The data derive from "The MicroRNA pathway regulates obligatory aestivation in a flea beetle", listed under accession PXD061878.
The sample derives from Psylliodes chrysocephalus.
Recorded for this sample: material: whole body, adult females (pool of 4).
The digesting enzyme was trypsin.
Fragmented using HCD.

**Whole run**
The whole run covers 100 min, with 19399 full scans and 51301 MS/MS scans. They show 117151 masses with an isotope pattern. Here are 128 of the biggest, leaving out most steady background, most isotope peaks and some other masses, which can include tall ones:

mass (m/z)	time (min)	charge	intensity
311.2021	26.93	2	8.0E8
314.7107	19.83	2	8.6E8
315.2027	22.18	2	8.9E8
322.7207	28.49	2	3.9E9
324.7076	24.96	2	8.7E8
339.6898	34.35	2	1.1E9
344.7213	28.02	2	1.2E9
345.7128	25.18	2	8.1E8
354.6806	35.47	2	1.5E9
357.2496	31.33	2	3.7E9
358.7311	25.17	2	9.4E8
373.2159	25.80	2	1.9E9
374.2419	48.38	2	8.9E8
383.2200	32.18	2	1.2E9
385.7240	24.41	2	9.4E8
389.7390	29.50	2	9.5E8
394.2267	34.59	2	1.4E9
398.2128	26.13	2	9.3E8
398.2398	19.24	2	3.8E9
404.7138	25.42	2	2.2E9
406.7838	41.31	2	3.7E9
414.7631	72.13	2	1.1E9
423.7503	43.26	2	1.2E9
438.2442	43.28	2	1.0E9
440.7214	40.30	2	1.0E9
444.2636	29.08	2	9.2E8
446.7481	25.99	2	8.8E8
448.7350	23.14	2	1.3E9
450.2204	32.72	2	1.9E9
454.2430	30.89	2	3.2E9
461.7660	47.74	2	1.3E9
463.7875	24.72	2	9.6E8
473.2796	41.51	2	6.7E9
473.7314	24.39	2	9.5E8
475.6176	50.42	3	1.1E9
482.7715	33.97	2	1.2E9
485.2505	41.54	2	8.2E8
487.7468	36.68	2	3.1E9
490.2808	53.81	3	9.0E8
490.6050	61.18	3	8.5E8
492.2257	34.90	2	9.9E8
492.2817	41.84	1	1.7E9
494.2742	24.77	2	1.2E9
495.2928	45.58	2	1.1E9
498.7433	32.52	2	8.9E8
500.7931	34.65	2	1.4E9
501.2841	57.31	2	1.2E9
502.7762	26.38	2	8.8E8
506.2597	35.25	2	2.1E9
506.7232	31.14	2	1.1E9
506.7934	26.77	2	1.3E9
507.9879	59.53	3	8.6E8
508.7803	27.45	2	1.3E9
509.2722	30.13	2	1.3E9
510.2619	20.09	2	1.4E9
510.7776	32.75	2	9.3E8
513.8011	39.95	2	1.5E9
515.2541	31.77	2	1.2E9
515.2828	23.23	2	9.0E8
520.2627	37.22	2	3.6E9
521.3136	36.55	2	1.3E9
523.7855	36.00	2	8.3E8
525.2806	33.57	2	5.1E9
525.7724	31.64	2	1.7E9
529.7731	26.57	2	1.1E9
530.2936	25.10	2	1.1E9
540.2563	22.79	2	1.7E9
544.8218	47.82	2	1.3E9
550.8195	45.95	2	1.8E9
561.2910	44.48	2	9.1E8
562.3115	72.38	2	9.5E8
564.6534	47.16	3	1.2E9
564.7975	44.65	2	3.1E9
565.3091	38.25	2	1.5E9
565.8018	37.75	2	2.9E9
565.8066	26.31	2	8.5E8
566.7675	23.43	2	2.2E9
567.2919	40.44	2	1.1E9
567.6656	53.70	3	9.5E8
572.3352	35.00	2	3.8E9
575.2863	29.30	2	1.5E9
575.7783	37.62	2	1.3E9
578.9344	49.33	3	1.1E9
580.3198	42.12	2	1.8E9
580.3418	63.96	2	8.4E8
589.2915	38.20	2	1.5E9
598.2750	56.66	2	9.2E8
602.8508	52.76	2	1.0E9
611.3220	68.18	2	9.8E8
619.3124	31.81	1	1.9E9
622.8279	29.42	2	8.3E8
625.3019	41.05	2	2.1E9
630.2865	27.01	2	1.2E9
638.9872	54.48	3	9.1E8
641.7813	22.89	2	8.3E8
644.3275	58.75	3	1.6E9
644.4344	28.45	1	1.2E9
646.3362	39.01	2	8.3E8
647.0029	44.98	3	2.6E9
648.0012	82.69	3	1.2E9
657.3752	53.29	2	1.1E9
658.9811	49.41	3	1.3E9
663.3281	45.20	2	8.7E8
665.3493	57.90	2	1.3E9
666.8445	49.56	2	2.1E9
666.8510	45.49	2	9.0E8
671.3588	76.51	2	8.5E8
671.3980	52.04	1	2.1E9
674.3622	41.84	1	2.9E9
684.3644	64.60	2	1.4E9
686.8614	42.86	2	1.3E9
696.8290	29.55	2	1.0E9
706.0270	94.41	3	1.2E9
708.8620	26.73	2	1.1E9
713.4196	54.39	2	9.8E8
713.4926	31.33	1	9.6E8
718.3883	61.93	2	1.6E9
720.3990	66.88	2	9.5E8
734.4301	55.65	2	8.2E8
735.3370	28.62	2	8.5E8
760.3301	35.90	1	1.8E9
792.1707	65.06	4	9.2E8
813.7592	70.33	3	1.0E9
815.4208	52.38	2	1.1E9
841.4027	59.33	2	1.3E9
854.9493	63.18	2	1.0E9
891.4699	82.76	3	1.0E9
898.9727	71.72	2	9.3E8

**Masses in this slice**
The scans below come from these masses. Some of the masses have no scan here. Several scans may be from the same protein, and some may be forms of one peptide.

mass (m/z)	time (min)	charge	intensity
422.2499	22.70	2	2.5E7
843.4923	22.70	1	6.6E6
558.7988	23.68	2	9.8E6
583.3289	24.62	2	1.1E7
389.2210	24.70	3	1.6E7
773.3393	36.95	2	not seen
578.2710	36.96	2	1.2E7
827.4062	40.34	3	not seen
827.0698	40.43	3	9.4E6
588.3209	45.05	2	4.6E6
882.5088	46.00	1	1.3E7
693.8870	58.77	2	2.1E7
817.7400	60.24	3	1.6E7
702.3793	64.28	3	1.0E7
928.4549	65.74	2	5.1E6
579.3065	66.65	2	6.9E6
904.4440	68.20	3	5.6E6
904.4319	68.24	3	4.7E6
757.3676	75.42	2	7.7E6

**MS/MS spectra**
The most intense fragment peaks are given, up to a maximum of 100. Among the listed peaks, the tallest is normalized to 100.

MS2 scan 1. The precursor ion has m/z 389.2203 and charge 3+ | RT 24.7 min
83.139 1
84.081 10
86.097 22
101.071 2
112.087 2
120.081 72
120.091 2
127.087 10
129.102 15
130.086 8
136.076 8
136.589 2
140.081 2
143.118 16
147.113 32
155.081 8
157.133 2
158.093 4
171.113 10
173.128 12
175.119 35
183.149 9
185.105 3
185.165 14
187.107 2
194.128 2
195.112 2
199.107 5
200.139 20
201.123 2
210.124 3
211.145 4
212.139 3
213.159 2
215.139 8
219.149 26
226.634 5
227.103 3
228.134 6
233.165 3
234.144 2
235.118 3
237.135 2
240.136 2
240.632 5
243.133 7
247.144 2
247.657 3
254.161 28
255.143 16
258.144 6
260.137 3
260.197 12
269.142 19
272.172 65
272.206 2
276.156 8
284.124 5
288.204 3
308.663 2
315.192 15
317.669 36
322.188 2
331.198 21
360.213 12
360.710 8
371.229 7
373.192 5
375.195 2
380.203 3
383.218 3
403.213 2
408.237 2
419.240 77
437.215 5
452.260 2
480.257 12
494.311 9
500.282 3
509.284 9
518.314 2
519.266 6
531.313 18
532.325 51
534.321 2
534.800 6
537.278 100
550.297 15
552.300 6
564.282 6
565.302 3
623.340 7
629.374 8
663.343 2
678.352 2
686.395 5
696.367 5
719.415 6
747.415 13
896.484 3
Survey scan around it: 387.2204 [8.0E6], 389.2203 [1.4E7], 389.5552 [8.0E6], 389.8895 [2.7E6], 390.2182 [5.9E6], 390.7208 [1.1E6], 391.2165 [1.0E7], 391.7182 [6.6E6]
Fragment ions:
175.119 y1 +R
272.172 y2 +P
136.589 y2++
419.240 y3 +F
210.124 y3++
532.325 y4 +L
629.374 y5 +P
315.192 y5++
686.395 y6 +G
534.800 y9++ +RPE
254.161 b2 +PR
480.257 b4 +PE
240.632 b4++
537.278 b5 +G
269.142 b5++
317.669 b6++ +P
747.415 b7 +L
158.093 y1-NH3
255.143 y2-NH3
237.135 b2-NH3
519.266 b5-H2O
260.137 b5-H2O++
308.663 b6-H2O++
452.260 a4
509.284 a5
719.415 a7
383.218 precursor-H2O+++
127.087 internal-GP-CO
155.081 internal-GP
183.149 internal-PL-CO
199.107 internal-PE-CO
211.145 internal-PL
227.103 internal-PE
284.124 internal-PEG
86.097 imm. L/I
112.087 imm. R-NH3
120.081 imm. F
Best match: PRPEGPLFPR
Reliability: 0.99
From: Glycine cleavage system P protein (PSYICH_LOCUS14010, A0A9P0GHQ2)

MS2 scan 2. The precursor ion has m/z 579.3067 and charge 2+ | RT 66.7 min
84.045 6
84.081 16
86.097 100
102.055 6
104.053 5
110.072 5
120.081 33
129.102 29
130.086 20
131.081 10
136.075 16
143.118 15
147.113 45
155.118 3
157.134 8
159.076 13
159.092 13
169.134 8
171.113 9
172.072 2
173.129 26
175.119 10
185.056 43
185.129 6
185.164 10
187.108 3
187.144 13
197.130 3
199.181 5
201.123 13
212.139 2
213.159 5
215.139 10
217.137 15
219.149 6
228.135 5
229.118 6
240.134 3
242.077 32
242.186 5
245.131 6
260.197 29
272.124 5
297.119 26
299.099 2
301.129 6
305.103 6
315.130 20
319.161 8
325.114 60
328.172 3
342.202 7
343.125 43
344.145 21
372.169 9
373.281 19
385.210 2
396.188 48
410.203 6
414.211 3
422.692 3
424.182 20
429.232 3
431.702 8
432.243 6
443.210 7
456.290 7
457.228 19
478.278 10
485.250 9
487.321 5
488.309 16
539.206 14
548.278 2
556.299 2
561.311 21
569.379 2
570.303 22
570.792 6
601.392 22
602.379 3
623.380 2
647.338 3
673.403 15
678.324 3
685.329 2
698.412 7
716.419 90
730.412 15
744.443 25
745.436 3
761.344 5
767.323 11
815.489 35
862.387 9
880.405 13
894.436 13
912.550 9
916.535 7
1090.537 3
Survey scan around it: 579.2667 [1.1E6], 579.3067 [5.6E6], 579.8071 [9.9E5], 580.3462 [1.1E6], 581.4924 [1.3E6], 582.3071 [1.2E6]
Fragment ions:
147.113 y1 +K
260.197 y2 +L
373.281 y3 +L
488.309 y4 +D
601.392 y5 +I
716.419 y6 +D
815.489 y7 +V
916.535 y8 +T
185.056 b2 +SN[-17.0265]
242.077 b3 +G
343.125 b4 +T
129.102 y1-H2O
130.086 y1-NH3
242.186 y2-H2O
698.412 y6-H2O
478.278 y9-H2O++
325.114 b4-H2O
424.182 b5-H2O
539.206 b6-H2O
767.323 b8-H2O
880.405 b9-H2O
315.130 a4
570.303 precursor-H2O++
570.792 precursor-NH3++
131.081 internal-GT-CO
159.076 internal-GT
173.129 internal-TV-CO
201.123 internal-TV
229.118 internal-DI
342.202 internal-IDL
344.145 internal-DID
429.232 internal-TVDI
457.228 internal-DIDL
84.081 imm. K-NH3
86.097 imm. L/I
Best match: SN[-17.0265]GTVDIDLLK
Reliability: 0.75
From: Glycine cleavage system P protein (PSYICH_LOCUS14010, A0A9P0GHQ2), if the peptide is right

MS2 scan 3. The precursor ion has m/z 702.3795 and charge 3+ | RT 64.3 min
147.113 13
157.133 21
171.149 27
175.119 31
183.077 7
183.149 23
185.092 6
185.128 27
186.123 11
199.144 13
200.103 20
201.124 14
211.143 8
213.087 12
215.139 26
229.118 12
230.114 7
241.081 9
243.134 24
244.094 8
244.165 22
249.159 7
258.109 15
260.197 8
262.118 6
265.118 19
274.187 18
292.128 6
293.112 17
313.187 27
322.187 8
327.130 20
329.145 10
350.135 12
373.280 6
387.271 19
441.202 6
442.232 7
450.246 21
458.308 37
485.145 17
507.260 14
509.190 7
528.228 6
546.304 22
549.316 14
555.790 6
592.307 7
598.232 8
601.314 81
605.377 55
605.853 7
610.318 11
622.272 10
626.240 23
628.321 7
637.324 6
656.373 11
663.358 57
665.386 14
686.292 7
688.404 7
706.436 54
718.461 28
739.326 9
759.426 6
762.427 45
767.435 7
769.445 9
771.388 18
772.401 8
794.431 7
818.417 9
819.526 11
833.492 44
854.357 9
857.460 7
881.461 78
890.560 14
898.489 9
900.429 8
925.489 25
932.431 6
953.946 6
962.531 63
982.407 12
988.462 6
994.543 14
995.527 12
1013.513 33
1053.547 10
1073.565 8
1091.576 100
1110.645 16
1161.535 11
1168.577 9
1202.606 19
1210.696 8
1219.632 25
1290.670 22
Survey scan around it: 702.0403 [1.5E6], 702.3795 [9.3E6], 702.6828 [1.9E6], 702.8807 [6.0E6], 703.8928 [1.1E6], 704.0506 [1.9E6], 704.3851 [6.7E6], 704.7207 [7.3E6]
Fragment ions:
147.113 y1 +K
260.197 y2 +I
373.280 y3 +L
665.386 y5 +YE
794.431 y6 +E
881.461 y7 +S
994.543 y8 +I
546.304 y9++ +P
243.134 b2 +LE
769.445 b7
898.489 b8 +E
1013.513 b9 +D
507.260 b9++
555.790 b10++ +P
215.139 a2
Best match: LEGKLDIEDPISEYELIK with an M+1 precursor
Reliability: 0.90
From: Glycine cleavage system P protein (PSYICH_LOCUS14010, A0A9P0GHQ2)

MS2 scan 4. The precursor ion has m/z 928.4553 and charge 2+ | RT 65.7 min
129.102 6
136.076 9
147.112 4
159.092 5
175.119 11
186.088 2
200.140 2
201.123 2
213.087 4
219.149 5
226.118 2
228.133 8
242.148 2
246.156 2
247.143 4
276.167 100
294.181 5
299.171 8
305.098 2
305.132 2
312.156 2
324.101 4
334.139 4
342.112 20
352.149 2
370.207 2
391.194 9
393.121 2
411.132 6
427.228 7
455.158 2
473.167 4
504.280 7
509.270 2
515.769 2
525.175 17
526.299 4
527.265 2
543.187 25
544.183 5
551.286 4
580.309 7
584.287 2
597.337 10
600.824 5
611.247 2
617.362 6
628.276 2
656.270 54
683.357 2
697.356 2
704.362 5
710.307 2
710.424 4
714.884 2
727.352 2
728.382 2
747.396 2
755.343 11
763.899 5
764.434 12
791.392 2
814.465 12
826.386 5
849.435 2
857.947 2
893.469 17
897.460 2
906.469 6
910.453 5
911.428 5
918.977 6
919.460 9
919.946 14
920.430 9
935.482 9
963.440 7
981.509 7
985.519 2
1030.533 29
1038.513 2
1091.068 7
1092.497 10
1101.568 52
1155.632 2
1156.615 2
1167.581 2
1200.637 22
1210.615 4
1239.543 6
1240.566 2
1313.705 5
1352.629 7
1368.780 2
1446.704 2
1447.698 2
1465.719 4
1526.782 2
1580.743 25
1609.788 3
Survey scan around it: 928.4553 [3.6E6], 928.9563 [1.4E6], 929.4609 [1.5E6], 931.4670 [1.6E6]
Fragment ions:
175.119 y1 +R
276.167 y2 +T
391.194 y3 +D
504.280 y4 +I
617.362 y5 +I
764.434 y6 +F
893.469 y7 +E
1030.533 y8 +H
515.769 y8++
1101.568 y9 +A
551.286 y9++
1200.637 y10 +V
600.824 y10++
342.112 b3 +C[+39.9949]PT
543.187 b5 +SN
656.270 b6 +L
755.343 b7 +V
826.386 b8 +A
963.440 b9 +H
1239.543 b11 +EF
1352.629 b12 +I
1465.719 b13 +I
1580.743 b14 +D
747.396 y6-NH3
324.101 b3-H2O
411.132 b4-H2O
525.175 b5-H2O
1447.698 b13-H2O
628.276 a6
919.460 precursor-H2O++
919.946 precursor-NH3++
200.140 internal-NL-CO
228.133 internal-NL
527.265 internal-HEFI
Best match: C[+39.9949]PTSNLVAHEFIIDTR
Reliability: 0.70
From: Glycine cleavage system P protein (PSYICH_LOCUS14010, A0A9P0GHQ2), if the peptide is right

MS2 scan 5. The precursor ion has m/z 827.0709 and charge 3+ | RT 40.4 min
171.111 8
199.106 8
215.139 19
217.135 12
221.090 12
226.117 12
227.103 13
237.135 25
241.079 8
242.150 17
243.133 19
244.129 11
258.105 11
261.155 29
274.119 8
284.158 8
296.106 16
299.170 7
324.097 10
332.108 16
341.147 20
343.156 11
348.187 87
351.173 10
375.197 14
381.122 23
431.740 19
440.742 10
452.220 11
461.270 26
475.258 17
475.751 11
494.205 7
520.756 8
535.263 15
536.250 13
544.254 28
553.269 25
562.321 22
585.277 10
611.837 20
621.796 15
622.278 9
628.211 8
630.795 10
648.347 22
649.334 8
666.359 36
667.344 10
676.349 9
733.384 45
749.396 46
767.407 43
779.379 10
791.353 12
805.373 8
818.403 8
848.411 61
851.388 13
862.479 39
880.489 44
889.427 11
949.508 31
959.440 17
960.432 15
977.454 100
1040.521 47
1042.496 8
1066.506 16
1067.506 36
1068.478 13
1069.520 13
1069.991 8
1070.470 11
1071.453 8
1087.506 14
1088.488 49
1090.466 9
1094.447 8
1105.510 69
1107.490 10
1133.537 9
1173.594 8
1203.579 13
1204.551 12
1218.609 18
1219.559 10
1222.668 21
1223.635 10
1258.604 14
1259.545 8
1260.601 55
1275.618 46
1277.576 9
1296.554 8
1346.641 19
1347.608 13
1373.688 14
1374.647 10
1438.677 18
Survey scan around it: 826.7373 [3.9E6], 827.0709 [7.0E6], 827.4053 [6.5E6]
Fragment ions:
261.155 y2 +NK
348.187 y3 +S
461.270 y4 +L
562.321 y5 +T
733.384 y7 +GN
848.411 y8 +D
977.454 y9 +E
1105.510 y10 +Q
1218.609 y11 +L
1275.618 y12 +G
1438.677 y13 +Y
237.135 b2 +VH
351.173 b3 +N
452.220 b4 +T
553.269 b5 +T
666.359 b6 +L
767.407 b7 +T
880.489 b8 +L
440.742 b8++
1040.521 b9 +C[+57.0215]
520.756 b9++
1203.579 b10 +Y
1260.601 b11 +G
1373.688 b12 +L
244.129 y2-NH3
959.440 y9-H2O
960.432 y9-NH3
1087.506 y10-H2O
1088.488 y10-NH3
544.254 y10-H2O++
1258.604 y12-NH3
791.353 y14-NH3++
535.263 b5-H2O
536.250 b5-NH3
648.347 b6-H2O
649.334 b6-NH3
749.396 b7-H2O
375.197 b7-H2O++
862.479 b8-H2O
431.740 b8-H2O++
621.796 b11-H2O++
171.111 internal-GL
215.139 internal-TL
221.090 internal-YG
242.150 internal-LQ
299.170 internal-GLQ
381.122 internal-C[+57.0215]YG
494.205 internal-LC[+57.0215]YG
Best match: VHNTTLTLC[+57.0215]YGLQEDGNTLSNK with an M+1 precursor
Reliability: 0.99
From: Glycine cleavage system P protein (PSYICH_LOCUS14010, A0A9P0GHQ2)

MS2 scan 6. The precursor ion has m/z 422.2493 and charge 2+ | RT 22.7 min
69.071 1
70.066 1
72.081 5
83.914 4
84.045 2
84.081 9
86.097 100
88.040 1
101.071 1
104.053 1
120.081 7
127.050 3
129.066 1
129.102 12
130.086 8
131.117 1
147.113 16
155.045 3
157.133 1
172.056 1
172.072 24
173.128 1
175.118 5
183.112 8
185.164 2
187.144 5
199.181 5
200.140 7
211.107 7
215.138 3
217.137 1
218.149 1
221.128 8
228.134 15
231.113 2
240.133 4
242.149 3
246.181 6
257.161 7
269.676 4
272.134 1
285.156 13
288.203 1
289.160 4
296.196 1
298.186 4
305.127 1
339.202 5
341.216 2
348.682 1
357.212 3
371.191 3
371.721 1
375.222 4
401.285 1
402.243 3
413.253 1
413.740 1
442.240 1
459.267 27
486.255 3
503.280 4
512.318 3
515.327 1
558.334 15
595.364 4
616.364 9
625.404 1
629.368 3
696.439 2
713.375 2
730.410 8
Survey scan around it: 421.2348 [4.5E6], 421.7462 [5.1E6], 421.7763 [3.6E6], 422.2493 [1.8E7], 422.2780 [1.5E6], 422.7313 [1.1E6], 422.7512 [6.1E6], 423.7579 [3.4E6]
Fragment ions:
147.113 y1 +K
246.181 y2 +V
375.222 y3 +E
503.280 y4 +Q
616.364 y5 +L
730.410 y6 +N
228.134 b2 +LN
341.216 b3 +L
129.102 y1-H2O
130.086 y1-NH3
357.212 y3-H2O
486.255 y4-NH3
713.375 y6-NH3
211.107 b2-NH3
200.140 a2
413.253 precursor-H2O++
413.740 precursor-NH3++
242.149 internal-LQ
371.191 internal-LQE
72.081 imm. V
84.045 imm. E-H2O
84.081 imm. K-NH3
86.097 imm. L/I
101.071 imm. Q
Best match: LNLQEVK
Reliability: 0.98
From: Glycine cleavage system P protein (PSYICH_LOCUS14010, A0A9P0GHQ2)

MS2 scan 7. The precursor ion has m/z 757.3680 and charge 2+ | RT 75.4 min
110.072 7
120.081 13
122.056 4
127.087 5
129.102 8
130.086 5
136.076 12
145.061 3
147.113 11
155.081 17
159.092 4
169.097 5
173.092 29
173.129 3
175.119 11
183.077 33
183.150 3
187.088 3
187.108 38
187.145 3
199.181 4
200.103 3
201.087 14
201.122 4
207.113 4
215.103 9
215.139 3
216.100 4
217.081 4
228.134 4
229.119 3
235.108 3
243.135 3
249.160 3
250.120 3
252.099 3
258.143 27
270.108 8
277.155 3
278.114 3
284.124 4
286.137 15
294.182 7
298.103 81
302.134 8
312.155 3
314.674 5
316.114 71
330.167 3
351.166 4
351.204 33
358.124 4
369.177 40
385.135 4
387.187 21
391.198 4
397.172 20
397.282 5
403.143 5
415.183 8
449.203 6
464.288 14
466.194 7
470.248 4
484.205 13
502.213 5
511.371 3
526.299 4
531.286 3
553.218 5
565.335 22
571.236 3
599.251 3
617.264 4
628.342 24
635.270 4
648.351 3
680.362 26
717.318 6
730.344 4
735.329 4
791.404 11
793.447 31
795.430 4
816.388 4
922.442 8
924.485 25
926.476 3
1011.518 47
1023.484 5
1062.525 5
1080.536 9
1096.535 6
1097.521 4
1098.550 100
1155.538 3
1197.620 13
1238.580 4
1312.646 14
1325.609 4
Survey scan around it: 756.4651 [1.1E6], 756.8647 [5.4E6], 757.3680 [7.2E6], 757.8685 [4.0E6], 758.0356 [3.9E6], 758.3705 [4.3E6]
Fragment ions:
147.113 y1 +K
294.182 y2 +F
351.204 y3 +G
464.288 y4 +L
565.335 y5 +T
680.362 y6 +D
793.447 y7 +L
924.485 y8 +M
1011.518 y9 +S
1098.550 y10 +S
1197.620 y11 +V
1312.646 y12 +D
201.087 b2 +EA
316.114 b3 +D
415.183 b4 +V
502.213 b5 +S
129.102 y1-H2O
130.086 y1-NH3
277.155 y2-NH3
1080.536 y10-H2O
183.077 b2-H2O
298.103 b3-H2O
397.172 b4-H2O
484.205 b5-H2O
571.236 b6-H2O
173.092 a2
387.187 a4
169.097 internal-VS-H2O
187.108 internal-VS
187.145 internal-TL-CO
201.122 internal-LD-CO
215.103 internal-DV
215.139 internal-TL
217.081 internal-DT
229.119 internal-LD
284.124 internal-DVS-H2O
302.134 internal-DVS
312.155 internal-LDT-H2O
330.167 internal-LDT
120.081 imm. F
Best match: EADVSSMLDTLGFK with an M+1 precursor
Reliability: 0.99
From: Glycine cleavage system P protein (PSYICH_LOCUS14010, A0A9P0GHQ2)

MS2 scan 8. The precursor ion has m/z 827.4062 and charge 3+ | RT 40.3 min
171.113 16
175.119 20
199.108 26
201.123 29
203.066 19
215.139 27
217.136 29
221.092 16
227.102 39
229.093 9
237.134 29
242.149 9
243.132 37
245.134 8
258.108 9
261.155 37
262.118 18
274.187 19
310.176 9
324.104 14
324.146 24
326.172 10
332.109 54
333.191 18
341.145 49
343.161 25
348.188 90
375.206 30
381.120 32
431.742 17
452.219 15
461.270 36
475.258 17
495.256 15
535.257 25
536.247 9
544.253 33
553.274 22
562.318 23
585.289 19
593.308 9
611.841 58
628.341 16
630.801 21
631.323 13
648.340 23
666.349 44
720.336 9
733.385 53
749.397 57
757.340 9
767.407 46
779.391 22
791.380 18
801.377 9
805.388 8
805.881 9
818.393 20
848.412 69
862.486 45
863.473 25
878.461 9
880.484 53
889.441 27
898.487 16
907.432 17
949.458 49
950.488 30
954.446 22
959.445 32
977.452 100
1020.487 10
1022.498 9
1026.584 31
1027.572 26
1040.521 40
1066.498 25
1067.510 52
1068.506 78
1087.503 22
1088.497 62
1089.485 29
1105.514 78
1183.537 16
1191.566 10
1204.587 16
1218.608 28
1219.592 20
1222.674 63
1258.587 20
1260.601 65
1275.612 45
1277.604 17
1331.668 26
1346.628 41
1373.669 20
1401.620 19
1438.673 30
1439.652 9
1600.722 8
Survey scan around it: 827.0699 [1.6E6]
Fragment ions:
261.155 y2 +NK
348.188 y3 +S
461.270 y4 +L
562.318 y5 +T
733.385 y7 +GN
848.412 y8 +D
977.452 y9 +E
1105.514 y10 +Q
1218.608 y11 +L
1275.612 y12 +G
1438.673 y13 +Y
237.134 b2 +VH
452.219 b4 +NT
553.274 b5 +T
666.349 b6 +L
767.407 b7 +T
880.484 b8 +L
1040.521 b9 +C[+57.0215]
1260.601 b11 +YG
630.801 b11++
1373.669 b12 +L
959.445 y9-H2O
1087.503 y10-H2O
1088.497 y10-NH3
544.253 y10-H2O++
1258.587 y12-NH3
954.446 y17-H2O++
535.257 b5-H2O
536.247 b5-NH3
648.340 b6-H2O
749.397 b7-H2O
375.206 b7-H2O++
862.486 b8-H2O
863.473 b8-NH3
431.742 b8-H2O++
1022.498 b9-H2O
171.113 internal-GL
201.123 internal-LS
215.139 internal-TL
221.092 internal-YG
242.149 internal-LQ
258.108 internal-QE
381.120 internal-C[+57.0215]YG
Best match: VHNTTLTLC[+57.0215]YGLQEDGNTLSNK with an M+2 precursor
Reliability: 0.98
From: Glycine cleavage system P protein (PSYICH_LOCUS14010, A0A9P0GHQ2)

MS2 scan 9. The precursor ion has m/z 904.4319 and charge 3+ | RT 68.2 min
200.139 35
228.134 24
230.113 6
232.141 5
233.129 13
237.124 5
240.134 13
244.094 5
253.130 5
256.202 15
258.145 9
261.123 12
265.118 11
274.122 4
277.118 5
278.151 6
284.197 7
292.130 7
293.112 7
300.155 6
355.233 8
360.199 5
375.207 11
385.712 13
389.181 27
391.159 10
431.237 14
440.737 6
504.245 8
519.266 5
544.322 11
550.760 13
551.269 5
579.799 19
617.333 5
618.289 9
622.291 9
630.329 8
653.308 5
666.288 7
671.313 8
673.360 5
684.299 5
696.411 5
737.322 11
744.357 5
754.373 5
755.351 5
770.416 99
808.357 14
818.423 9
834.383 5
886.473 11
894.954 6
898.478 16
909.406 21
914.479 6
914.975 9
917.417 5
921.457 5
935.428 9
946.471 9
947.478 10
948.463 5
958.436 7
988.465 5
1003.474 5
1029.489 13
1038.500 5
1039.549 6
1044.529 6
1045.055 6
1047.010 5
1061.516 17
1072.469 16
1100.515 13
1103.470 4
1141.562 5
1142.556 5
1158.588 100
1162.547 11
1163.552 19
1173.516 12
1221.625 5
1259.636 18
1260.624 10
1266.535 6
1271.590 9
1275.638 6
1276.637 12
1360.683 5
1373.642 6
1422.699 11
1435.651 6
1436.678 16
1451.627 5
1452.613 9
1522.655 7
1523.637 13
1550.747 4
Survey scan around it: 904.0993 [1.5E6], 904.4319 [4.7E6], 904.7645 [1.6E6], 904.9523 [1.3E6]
Fragment ions:
232.141 y2 +GR
360.199 y3 +Q
431.237 y4 +A
544.322 y5 +I
673.360 y6 +E
770.416 y7 +P
385.712 y7++
898.478 y8 +Q
1158.588 y10 +PY
579.799 y10++
1259.636 y11 +T
630.329 y11++
1422.699 y12 +Y
1550.747 y13 +Q
1047.010 y18++
228.134 b2 +NI
375.207 b3 +F
504.245 b4 +E
618.289 b5 +N
958.436 b8 +PGW
440.737 y8-H2O++
1141.562 y10-NH3
1038.500 y18-NH3++
200.139 a2
230.113 internal-TQ
233.129 internal-PY-CO
237.124 internal-YT-CO
244.094 internal-EN
261.123 internal-PY
265.118 internal-YT
277.118 internal-FE
292.130 internal-QY
389.181 internal-WTT
391.159 internal-FEN
671.313 internal-PGWTTQ
1142.556 y10-NH3 isotope
Best match: NIFENPGWTTQYTPYQPEIAQGR with an M+1 precursor
Reliability: 0.95
From: Glycine cleavage system P protein (PSYICH_LOCUS14010, A0A9P0GHQ2)

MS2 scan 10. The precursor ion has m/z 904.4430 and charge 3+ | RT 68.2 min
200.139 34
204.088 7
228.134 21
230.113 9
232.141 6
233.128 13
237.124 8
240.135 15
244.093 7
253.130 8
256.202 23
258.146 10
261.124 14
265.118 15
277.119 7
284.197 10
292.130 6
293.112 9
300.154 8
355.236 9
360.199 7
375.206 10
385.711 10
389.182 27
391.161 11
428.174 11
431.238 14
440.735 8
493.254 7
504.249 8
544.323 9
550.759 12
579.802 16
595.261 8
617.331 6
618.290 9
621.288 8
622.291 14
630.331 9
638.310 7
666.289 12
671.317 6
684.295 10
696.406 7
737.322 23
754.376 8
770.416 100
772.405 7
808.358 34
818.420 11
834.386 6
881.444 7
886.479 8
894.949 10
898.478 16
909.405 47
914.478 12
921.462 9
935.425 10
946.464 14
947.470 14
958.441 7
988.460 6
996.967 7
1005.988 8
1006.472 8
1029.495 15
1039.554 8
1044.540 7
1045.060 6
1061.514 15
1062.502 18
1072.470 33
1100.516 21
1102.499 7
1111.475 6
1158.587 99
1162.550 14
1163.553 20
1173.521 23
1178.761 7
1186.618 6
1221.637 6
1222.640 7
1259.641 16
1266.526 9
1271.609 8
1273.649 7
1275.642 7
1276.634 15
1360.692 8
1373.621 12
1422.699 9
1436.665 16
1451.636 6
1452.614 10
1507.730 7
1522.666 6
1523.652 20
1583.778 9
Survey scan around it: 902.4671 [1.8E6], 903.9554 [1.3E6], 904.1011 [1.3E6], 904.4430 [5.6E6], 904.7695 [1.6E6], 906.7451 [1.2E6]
Fragment ions:
232.141 y2 +GR
360.199 y3 +Q
431.238 y4 +A
544.323 y5 +I
770.416 y7 +PE
385.711 y7++
898.478 y8 +Q
1158.587 y10 +PY
579.802 y10++
1259.641 y11 +T
630.331 y11++
1422.699 y12 +Y
228.134 b2 +NI
375.206 b3 +F
504.249 b4 +E
618.290 b5 +N
958.441 b8 +PGW
1451.636 b12
881.444 y8-NH3
440.735 y8-H2O++
200.139 a2
389.182 internal-WTT
391.161 internal-FEN
671.317 internal-PGWTTQ
Best match: NIFENPGWTTQYTPYQPEIAQGR with an M+1 precursor
Reliability: 0.90
From: Glycine cleavage system P protein (PSYICH_LOCUS14010, A0A9P0GHQ2)

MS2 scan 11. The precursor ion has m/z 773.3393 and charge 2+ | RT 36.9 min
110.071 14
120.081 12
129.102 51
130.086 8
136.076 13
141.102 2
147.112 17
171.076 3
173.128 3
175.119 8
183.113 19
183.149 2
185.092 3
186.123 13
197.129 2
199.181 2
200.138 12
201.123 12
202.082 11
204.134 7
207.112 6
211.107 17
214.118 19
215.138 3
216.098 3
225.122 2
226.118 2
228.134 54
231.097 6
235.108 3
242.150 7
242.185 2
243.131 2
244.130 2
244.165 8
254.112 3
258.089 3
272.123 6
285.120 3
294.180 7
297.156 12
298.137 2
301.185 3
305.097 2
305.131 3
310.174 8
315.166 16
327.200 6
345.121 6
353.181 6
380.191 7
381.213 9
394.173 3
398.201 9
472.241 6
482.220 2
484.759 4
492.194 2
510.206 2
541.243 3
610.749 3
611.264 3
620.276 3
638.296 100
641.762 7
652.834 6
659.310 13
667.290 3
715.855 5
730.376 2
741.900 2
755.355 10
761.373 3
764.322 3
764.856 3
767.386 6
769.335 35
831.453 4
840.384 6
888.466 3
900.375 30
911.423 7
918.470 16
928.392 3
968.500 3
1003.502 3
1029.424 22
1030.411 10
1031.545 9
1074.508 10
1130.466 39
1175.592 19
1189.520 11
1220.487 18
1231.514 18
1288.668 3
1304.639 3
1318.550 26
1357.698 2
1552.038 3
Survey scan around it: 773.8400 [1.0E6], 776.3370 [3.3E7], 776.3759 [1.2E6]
Fragment ions:
147.112 y1 +K
294.180 y2 +F
381.213 y3 +S
541.243 y4 +C[+57.0215]
638.296 y5 +P
769.335 y6 +M
900.375 y7 +M
1029.424 y8 +E
1130.466 y9 +T
1231.514 y10 +T
1318.550 y11 +S
228.134 b2 +LN
315.166 b3 +S
129.102 y1-H2O
130.086 y1-NH3
211.107 b2-NH3
297.156 b3-H2O
298.137 b3-NH3
398.201 b4-H2O
200.138 a2
202.082 internal-NS
207.112 internal-SF-CO
231.097 internal-TE
235.108 internal-SF
258.089 internal-PC[+57.0215]
345.121 internal-PC[+57.0215]S
492.194 internal-PC[+57.0215]SF
120.081 imm. F
Best match: LNSTTEMMPC[+57.0215]SFK
Reliability: 0.99
From: Glycine cleavage system P protein (PSYICH_LOCUS14010, A0A9P0GHQ2)

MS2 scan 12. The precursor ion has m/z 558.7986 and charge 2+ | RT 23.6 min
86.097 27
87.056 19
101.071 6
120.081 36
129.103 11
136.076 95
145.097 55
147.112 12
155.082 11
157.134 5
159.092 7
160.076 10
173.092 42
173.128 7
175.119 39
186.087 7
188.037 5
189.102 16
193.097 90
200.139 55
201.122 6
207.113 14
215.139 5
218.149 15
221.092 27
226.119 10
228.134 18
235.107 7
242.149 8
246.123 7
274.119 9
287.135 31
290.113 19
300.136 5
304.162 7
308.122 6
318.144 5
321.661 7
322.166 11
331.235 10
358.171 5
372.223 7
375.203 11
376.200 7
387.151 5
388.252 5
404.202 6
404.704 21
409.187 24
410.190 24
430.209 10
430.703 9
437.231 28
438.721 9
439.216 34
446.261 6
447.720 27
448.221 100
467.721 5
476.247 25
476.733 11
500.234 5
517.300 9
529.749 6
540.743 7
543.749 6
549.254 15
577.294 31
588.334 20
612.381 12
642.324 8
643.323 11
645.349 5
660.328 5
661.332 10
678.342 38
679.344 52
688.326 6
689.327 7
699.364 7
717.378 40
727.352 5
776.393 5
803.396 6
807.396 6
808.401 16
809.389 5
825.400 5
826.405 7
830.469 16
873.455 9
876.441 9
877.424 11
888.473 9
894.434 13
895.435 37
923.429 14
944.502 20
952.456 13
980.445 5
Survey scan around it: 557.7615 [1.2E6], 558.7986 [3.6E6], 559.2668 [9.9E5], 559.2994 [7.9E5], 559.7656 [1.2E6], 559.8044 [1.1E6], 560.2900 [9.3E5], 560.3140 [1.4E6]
Fragment ions:
147.112 y1 +K
218.149 y2 +A
331.235 y3 +I
446.261 y4 +D
517.300 y5 +A
588.334 y6 +A
717.378 y7 +E
830.469 y8 +I
944.502 y9 +N
173.092 b2 +TA
287.135 b3 +N
129.103 y1-H2O
200.139 y2-H2O
201.122 y2-NH3
699.364 y7-H2O
155.082 b2-H2O
145.097 a2
387.151 internal-EAAD
86.097 imm. L/I
87.056 imm. N
Best match: TANIEAADIAK
Reliability: 0.99
From: Glycine cleavage system P protein (PSYICH_LOCUS14010, A0A9P0GHQ2)

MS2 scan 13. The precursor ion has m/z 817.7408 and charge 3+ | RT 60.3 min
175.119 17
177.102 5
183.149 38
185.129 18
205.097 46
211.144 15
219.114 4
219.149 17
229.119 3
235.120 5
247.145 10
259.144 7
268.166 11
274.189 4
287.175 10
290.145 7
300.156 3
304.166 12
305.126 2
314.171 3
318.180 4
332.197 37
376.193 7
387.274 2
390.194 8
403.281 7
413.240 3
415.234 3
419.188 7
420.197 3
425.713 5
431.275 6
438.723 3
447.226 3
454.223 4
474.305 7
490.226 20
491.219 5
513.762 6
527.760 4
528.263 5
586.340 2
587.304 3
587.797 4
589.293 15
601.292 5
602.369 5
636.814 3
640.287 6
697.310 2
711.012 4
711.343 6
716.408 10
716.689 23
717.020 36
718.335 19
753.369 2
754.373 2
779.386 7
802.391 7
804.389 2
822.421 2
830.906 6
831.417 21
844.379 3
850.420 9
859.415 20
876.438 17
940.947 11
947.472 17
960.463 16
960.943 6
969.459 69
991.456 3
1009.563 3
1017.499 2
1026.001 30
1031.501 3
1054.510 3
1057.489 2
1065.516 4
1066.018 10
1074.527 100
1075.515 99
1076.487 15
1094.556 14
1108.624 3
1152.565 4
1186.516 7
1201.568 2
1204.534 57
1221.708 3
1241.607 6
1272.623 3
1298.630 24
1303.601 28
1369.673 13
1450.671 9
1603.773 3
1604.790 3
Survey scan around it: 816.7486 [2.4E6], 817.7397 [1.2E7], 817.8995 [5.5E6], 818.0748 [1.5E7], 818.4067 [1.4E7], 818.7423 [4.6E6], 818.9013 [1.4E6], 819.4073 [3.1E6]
Fragment ions:
175.119 y1 +R
274.189 y2 +V
387.274 y3 +L
474.305 y4 +S
602.369 y5 +Q
716.408 y6 +N
876.438 y7 +C[+57.0215]
438.723 y7++
947.472 y8 +A
1241.607 y10 +FF
1298.630 y11 +G
1369.673 y12 +A
1603.773 y14 +PH
802.391 y14++
830.906 y15++ +G
859.415 y16++ +G
940.947 y17++ +Y
969.459 y18++ +G
1026.001 y19++ +L
1074.527 y20++ +P
716.689 y20+++
1152.565 y22++ +GV
205.097 b2 +FG
304.166 b3 +V
850.420 y16-H2O++
960.463 y18-H2O++
960.943 y18-NH3++
1017.499 y19-NH3++
1065.516 y20-H2O++
1066.018 y20-NH3++
779.386 b16-H2O++
177.102 a2
183.149 internal-PL-CO
211.144 internal-PL
219.114 internal-FA
235.120 internal-PH
268.166 internal-PLG
717.020 y20+++ isotope
1604.790 y14 isotope
Best match: FGVPLGYGGPHAGFFAC[+57.0215]NQSLVR
Reliability: 0.99
From: Glycine cleavage system P protein (PSYICH_LOCUS14010, A0A9P0GHQ2)
Likely also present: LAFVEDELEVAEDR/2 at m/z 817.90, with b2 185.129, y2 290.145, b3 332.197, y3 419.188, y4 490.226, y5 589.293, y6 718.335, y7 831.417, y10 1204.534, y11 1303.601, y12 1450.671

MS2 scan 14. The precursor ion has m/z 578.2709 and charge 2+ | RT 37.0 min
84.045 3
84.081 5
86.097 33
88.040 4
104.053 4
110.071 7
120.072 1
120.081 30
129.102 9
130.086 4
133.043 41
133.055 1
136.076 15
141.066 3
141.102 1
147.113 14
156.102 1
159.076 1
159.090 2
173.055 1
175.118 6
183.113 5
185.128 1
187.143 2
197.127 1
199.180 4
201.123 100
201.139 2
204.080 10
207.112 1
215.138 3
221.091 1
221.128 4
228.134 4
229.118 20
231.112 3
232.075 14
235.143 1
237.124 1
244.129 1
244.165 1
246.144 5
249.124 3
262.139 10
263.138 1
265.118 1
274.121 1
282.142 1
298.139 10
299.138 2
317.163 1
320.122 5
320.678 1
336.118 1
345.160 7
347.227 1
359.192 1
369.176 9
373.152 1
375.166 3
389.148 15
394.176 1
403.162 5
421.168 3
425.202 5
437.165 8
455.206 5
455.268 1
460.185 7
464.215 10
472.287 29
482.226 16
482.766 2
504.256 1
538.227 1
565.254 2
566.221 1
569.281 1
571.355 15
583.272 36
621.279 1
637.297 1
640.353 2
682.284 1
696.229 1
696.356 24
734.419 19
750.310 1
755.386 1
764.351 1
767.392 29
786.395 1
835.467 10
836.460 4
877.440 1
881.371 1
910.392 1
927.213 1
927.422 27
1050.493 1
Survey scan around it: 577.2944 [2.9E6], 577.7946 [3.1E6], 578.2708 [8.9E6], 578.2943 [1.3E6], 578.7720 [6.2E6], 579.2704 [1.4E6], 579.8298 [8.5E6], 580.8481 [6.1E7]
Fragment ions:
147.113 y1 +K
262.139 y2 +D
425.202 y3 +Y
482.226 y4 +G
583.272 y5 +T
696.356 y6 +I
767.392 y7 +A
927.422 y8 +C[+57.0215]
464.215 y8++
229.118 b2 +DL
389.148 b3 +C[+57.0215]
460.185 b4 +A
129.102 y1-H2O
130.086 y1-NH3
244.129 y2-H2O
910.392 y8-NH3
455.206 y8-H2O++
88.040 a1
201.123 a2
141.066 internal-TG-H2O
159.076 internal-TG
185.128 internal-AI
187.143 internal-IT-CO
197.127 internal-IT-H2O
204.080 internal-C[+57.0215]A-CO
215.138 internal-IT
221.091 internal-GY
232.075 internal-C[+57.0215]A
274.121 internal-LC[+57.0215]
336.118 internal-GYD
345.160 internal-LC[+57.0215]A
437.165 internal-TGYD
84.081 imm. K-NH3
86.097 imm. L/I
133.043 imm. C(cam)
136.076 imm. Y
Best match: DLC[+57.0215]AITGYDK
Reliability: 0.99
From: Glycine cleavage system P protein (PSYICH_LOCUS14010, A0A9P0GHQ2)

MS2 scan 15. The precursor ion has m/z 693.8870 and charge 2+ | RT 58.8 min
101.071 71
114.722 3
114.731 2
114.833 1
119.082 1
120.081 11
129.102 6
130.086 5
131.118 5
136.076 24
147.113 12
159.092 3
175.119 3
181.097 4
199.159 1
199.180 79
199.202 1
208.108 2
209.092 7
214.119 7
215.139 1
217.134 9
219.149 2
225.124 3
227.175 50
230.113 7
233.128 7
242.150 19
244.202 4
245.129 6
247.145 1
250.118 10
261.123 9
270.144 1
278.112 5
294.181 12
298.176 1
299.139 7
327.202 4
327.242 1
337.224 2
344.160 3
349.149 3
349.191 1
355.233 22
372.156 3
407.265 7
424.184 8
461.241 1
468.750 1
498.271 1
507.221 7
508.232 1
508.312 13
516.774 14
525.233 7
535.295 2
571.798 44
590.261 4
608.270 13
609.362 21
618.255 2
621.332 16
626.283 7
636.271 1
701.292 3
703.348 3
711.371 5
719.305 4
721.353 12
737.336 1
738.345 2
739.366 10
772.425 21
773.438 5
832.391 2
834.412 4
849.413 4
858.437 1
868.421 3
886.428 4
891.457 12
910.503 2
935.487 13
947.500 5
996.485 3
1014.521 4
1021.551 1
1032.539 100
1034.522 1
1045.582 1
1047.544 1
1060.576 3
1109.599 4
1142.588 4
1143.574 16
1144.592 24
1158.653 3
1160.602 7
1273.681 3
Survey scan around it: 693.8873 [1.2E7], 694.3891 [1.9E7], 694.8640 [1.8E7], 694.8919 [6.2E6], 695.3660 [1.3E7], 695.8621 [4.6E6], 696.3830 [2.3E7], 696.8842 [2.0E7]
Fragment ions:
147.113 y1 +K
294.181 y2 +F
407.265 y3 +L
508.312 y4 +T
609.362 y5 +T
772.425 y6 +Y
935.487 y7 +Y
1032.539 y8 +P
516.774 y8++
1160.602 y9 +Q
1273.681 y10 +L
227.175 b2 +IL
355.233 b3 +Q
129.102 y1-H2O
130.086 y1-NH3
1014.521 y8-H2O
1142.588 y9-H2O
1143.574 y9-NH3
571.798 y9-H2O++
337.224 b3-H2O
199.180 a2
327.242 a3
215.139 internal-TL
233.128 internal-PY-CO
242.150 internal-LQ
261.123 internal-PY
424.184 internal-PYY
525.233 internal-PYYT
626.283 internal-PYYTT
739.366 internal-PYYTTL
101.071 imm. Q
120.081 imm. F
136.076 imm. Y
Best match: ILQPYYTTLFK
Reliability: 0.99
From: Glycine cleavage system P protein (PSYICH_LOCUS14010, A0A9P0GHQ2)

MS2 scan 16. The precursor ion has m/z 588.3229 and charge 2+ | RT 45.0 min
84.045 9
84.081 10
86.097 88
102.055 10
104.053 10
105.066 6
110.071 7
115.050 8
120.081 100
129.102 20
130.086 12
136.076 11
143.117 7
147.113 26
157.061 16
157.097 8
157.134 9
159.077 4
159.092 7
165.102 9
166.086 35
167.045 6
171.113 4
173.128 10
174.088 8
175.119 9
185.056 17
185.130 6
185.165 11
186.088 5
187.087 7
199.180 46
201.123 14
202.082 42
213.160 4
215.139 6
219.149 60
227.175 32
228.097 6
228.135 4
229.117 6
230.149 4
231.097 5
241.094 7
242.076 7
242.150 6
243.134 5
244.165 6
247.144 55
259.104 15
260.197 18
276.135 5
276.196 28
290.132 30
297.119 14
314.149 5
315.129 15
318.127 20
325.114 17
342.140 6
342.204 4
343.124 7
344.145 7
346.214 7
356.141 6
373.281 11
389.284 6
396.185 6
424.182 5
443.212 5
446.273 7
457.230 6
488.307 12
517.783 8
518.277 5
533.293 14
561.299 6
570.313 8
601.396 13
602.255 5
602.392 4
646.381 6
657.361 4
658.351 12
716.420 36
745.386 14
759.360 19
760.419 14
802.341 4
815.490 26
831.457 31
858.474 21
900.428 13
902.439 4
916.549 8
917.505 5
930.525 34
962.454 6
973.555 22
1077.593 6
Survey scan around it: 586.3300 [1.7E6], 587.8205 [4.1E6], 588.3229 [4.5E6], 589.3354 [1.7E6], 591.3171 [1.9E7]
Fragment ions:
147.113 y1 +K
260.197 y2 +L
373.281 y3 +L
488.307 y4 +D
601.396 y5 +I
716.420 y6 +D
815.490 y7 +V
973.555 y9 +GT
202.082 b2 +SN
259.104 b3 +G
129.102 y1-H2O
130.086 y1-NH3
185.056 b2-NH3
241.094 b3-H2O
242.076 b3-NH3
342.140 b4-H2O
343.124 b4-NH3
174.088 a2
342.204 internal-IDL
344.145 internal-DID
443.212 internal-VDID
457.230 internal-DIDL
84.081 imm. K-NH3
86.097 imm. L/I
Best match: SNGTVDIDLLK with an M+1 precursor
Reliability: 0.99
From: Glycine cleavage system P protein (PSYICH_LOCUS14010, A0A9P0GHQ2)

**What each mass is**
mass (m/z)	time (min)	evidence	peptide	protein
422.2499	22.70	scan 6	LNLQEVK	Glycine cleavage system P protein (A0A9P0GHQ2)
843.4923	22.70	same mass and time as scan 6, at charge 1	LNLQEVK	Glycine cleavage system P protein (A0A9P0GHQ2)
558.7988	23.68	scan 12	TANIEAADIAK	Glycine cleavage system P protein (A0A9P0GHQ2)
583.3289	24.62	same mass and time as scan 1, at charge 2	PRPEGPLFPR	Glycine cleavage system P protein (A0A9P0GHQ2)
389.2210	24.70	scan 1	PRPEGPLFPR	Glycine cleavage system P protein (A0A9P0GHQ2)
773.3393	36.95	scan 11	LNSTTEMMPC[+57.0215]SFK	Glycine cleavage system P protein (A0A9P0GHQ2)
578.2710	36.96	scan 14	DLC[+57.0215]AITGYDK	Glycine cleavage system P protein (A0A9P0GHQ2)
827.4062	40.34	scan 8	VHNTTLTLC[+57.0215]YGLQEDGNTLSNK with an M+2 precursor	Glycine cleavage system P protein (A0A9P0GHQ2)
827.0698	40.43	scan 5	VHNTTLTLC[+57.0215]YGLQEDGNTLSNK with an M+1 precursor	Glycine cleavage system P protein (A0A9P0GHQ2)
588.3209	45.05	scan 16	SNGTVDIDLLK with an M+1 precursor	Glycine cleavage system P protein (A0A9P0GHQ2)
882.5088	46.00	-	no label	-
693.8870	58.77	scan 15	ILQPYYTTLFK	Glycine cleavage system P protein (A0A9P0GHQ2)
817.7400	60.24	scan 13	FGVPLGYGGPHAGFFAC[+57.0215]NQSLVR	Glycine cleavage system P protein (A0A9P0GHQ2)
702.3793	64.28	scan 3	LEGKLDIEDPISEYELIK with an M+1 precursor	Glycine cleavage system P protein (A0A9P0GHQ2)
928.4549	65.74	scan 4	C[+39.9949]PTSNLVAHEFIIDTR (uncertain)	Glycine cleavage system P protein (A0A9P0GHQ2), if the peptide is right
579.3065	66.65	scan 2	SN[-17.0265]GTVDIDLLK (uncertain)	Glycine cleavage system P protein (A0A9P0GHQ2), if the peptide is right
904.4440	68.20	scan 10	NIFENPGWTTQYTPYQPEIAQGR with an M+1 precursor	Glycine cleavage system P protein (A0A9P0GHQ2)
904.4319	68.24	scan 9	NIFENPGWTTQYTPYQPEIAQGR with an M+1 precursor	Glycine cleavage system P protein (A0A9P0GHQ2)
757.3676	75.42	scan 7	EADVSSMLDTLGFK with an M+1 precursor	Glycine cleavage system P protein (A0A9P0GHQ2)

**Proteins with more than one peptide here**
- Scans 1, 3, 5, 6, 7, 8, 9, 10, 11, 12, 13, 14, 15 and 16: 12 peptides of Glycine cleavage system P protein (PSYICH_LOCUS14010, A0A9P0GHQ2). These scans cover residues 23-32, 45-58, 74-91, 123-145, 293-315, 384-405, 417-423, 535-547, 574-583, 645-655, 815-825 and 846-856 of its 984 residues. Scans 2 and 4 may belong here too.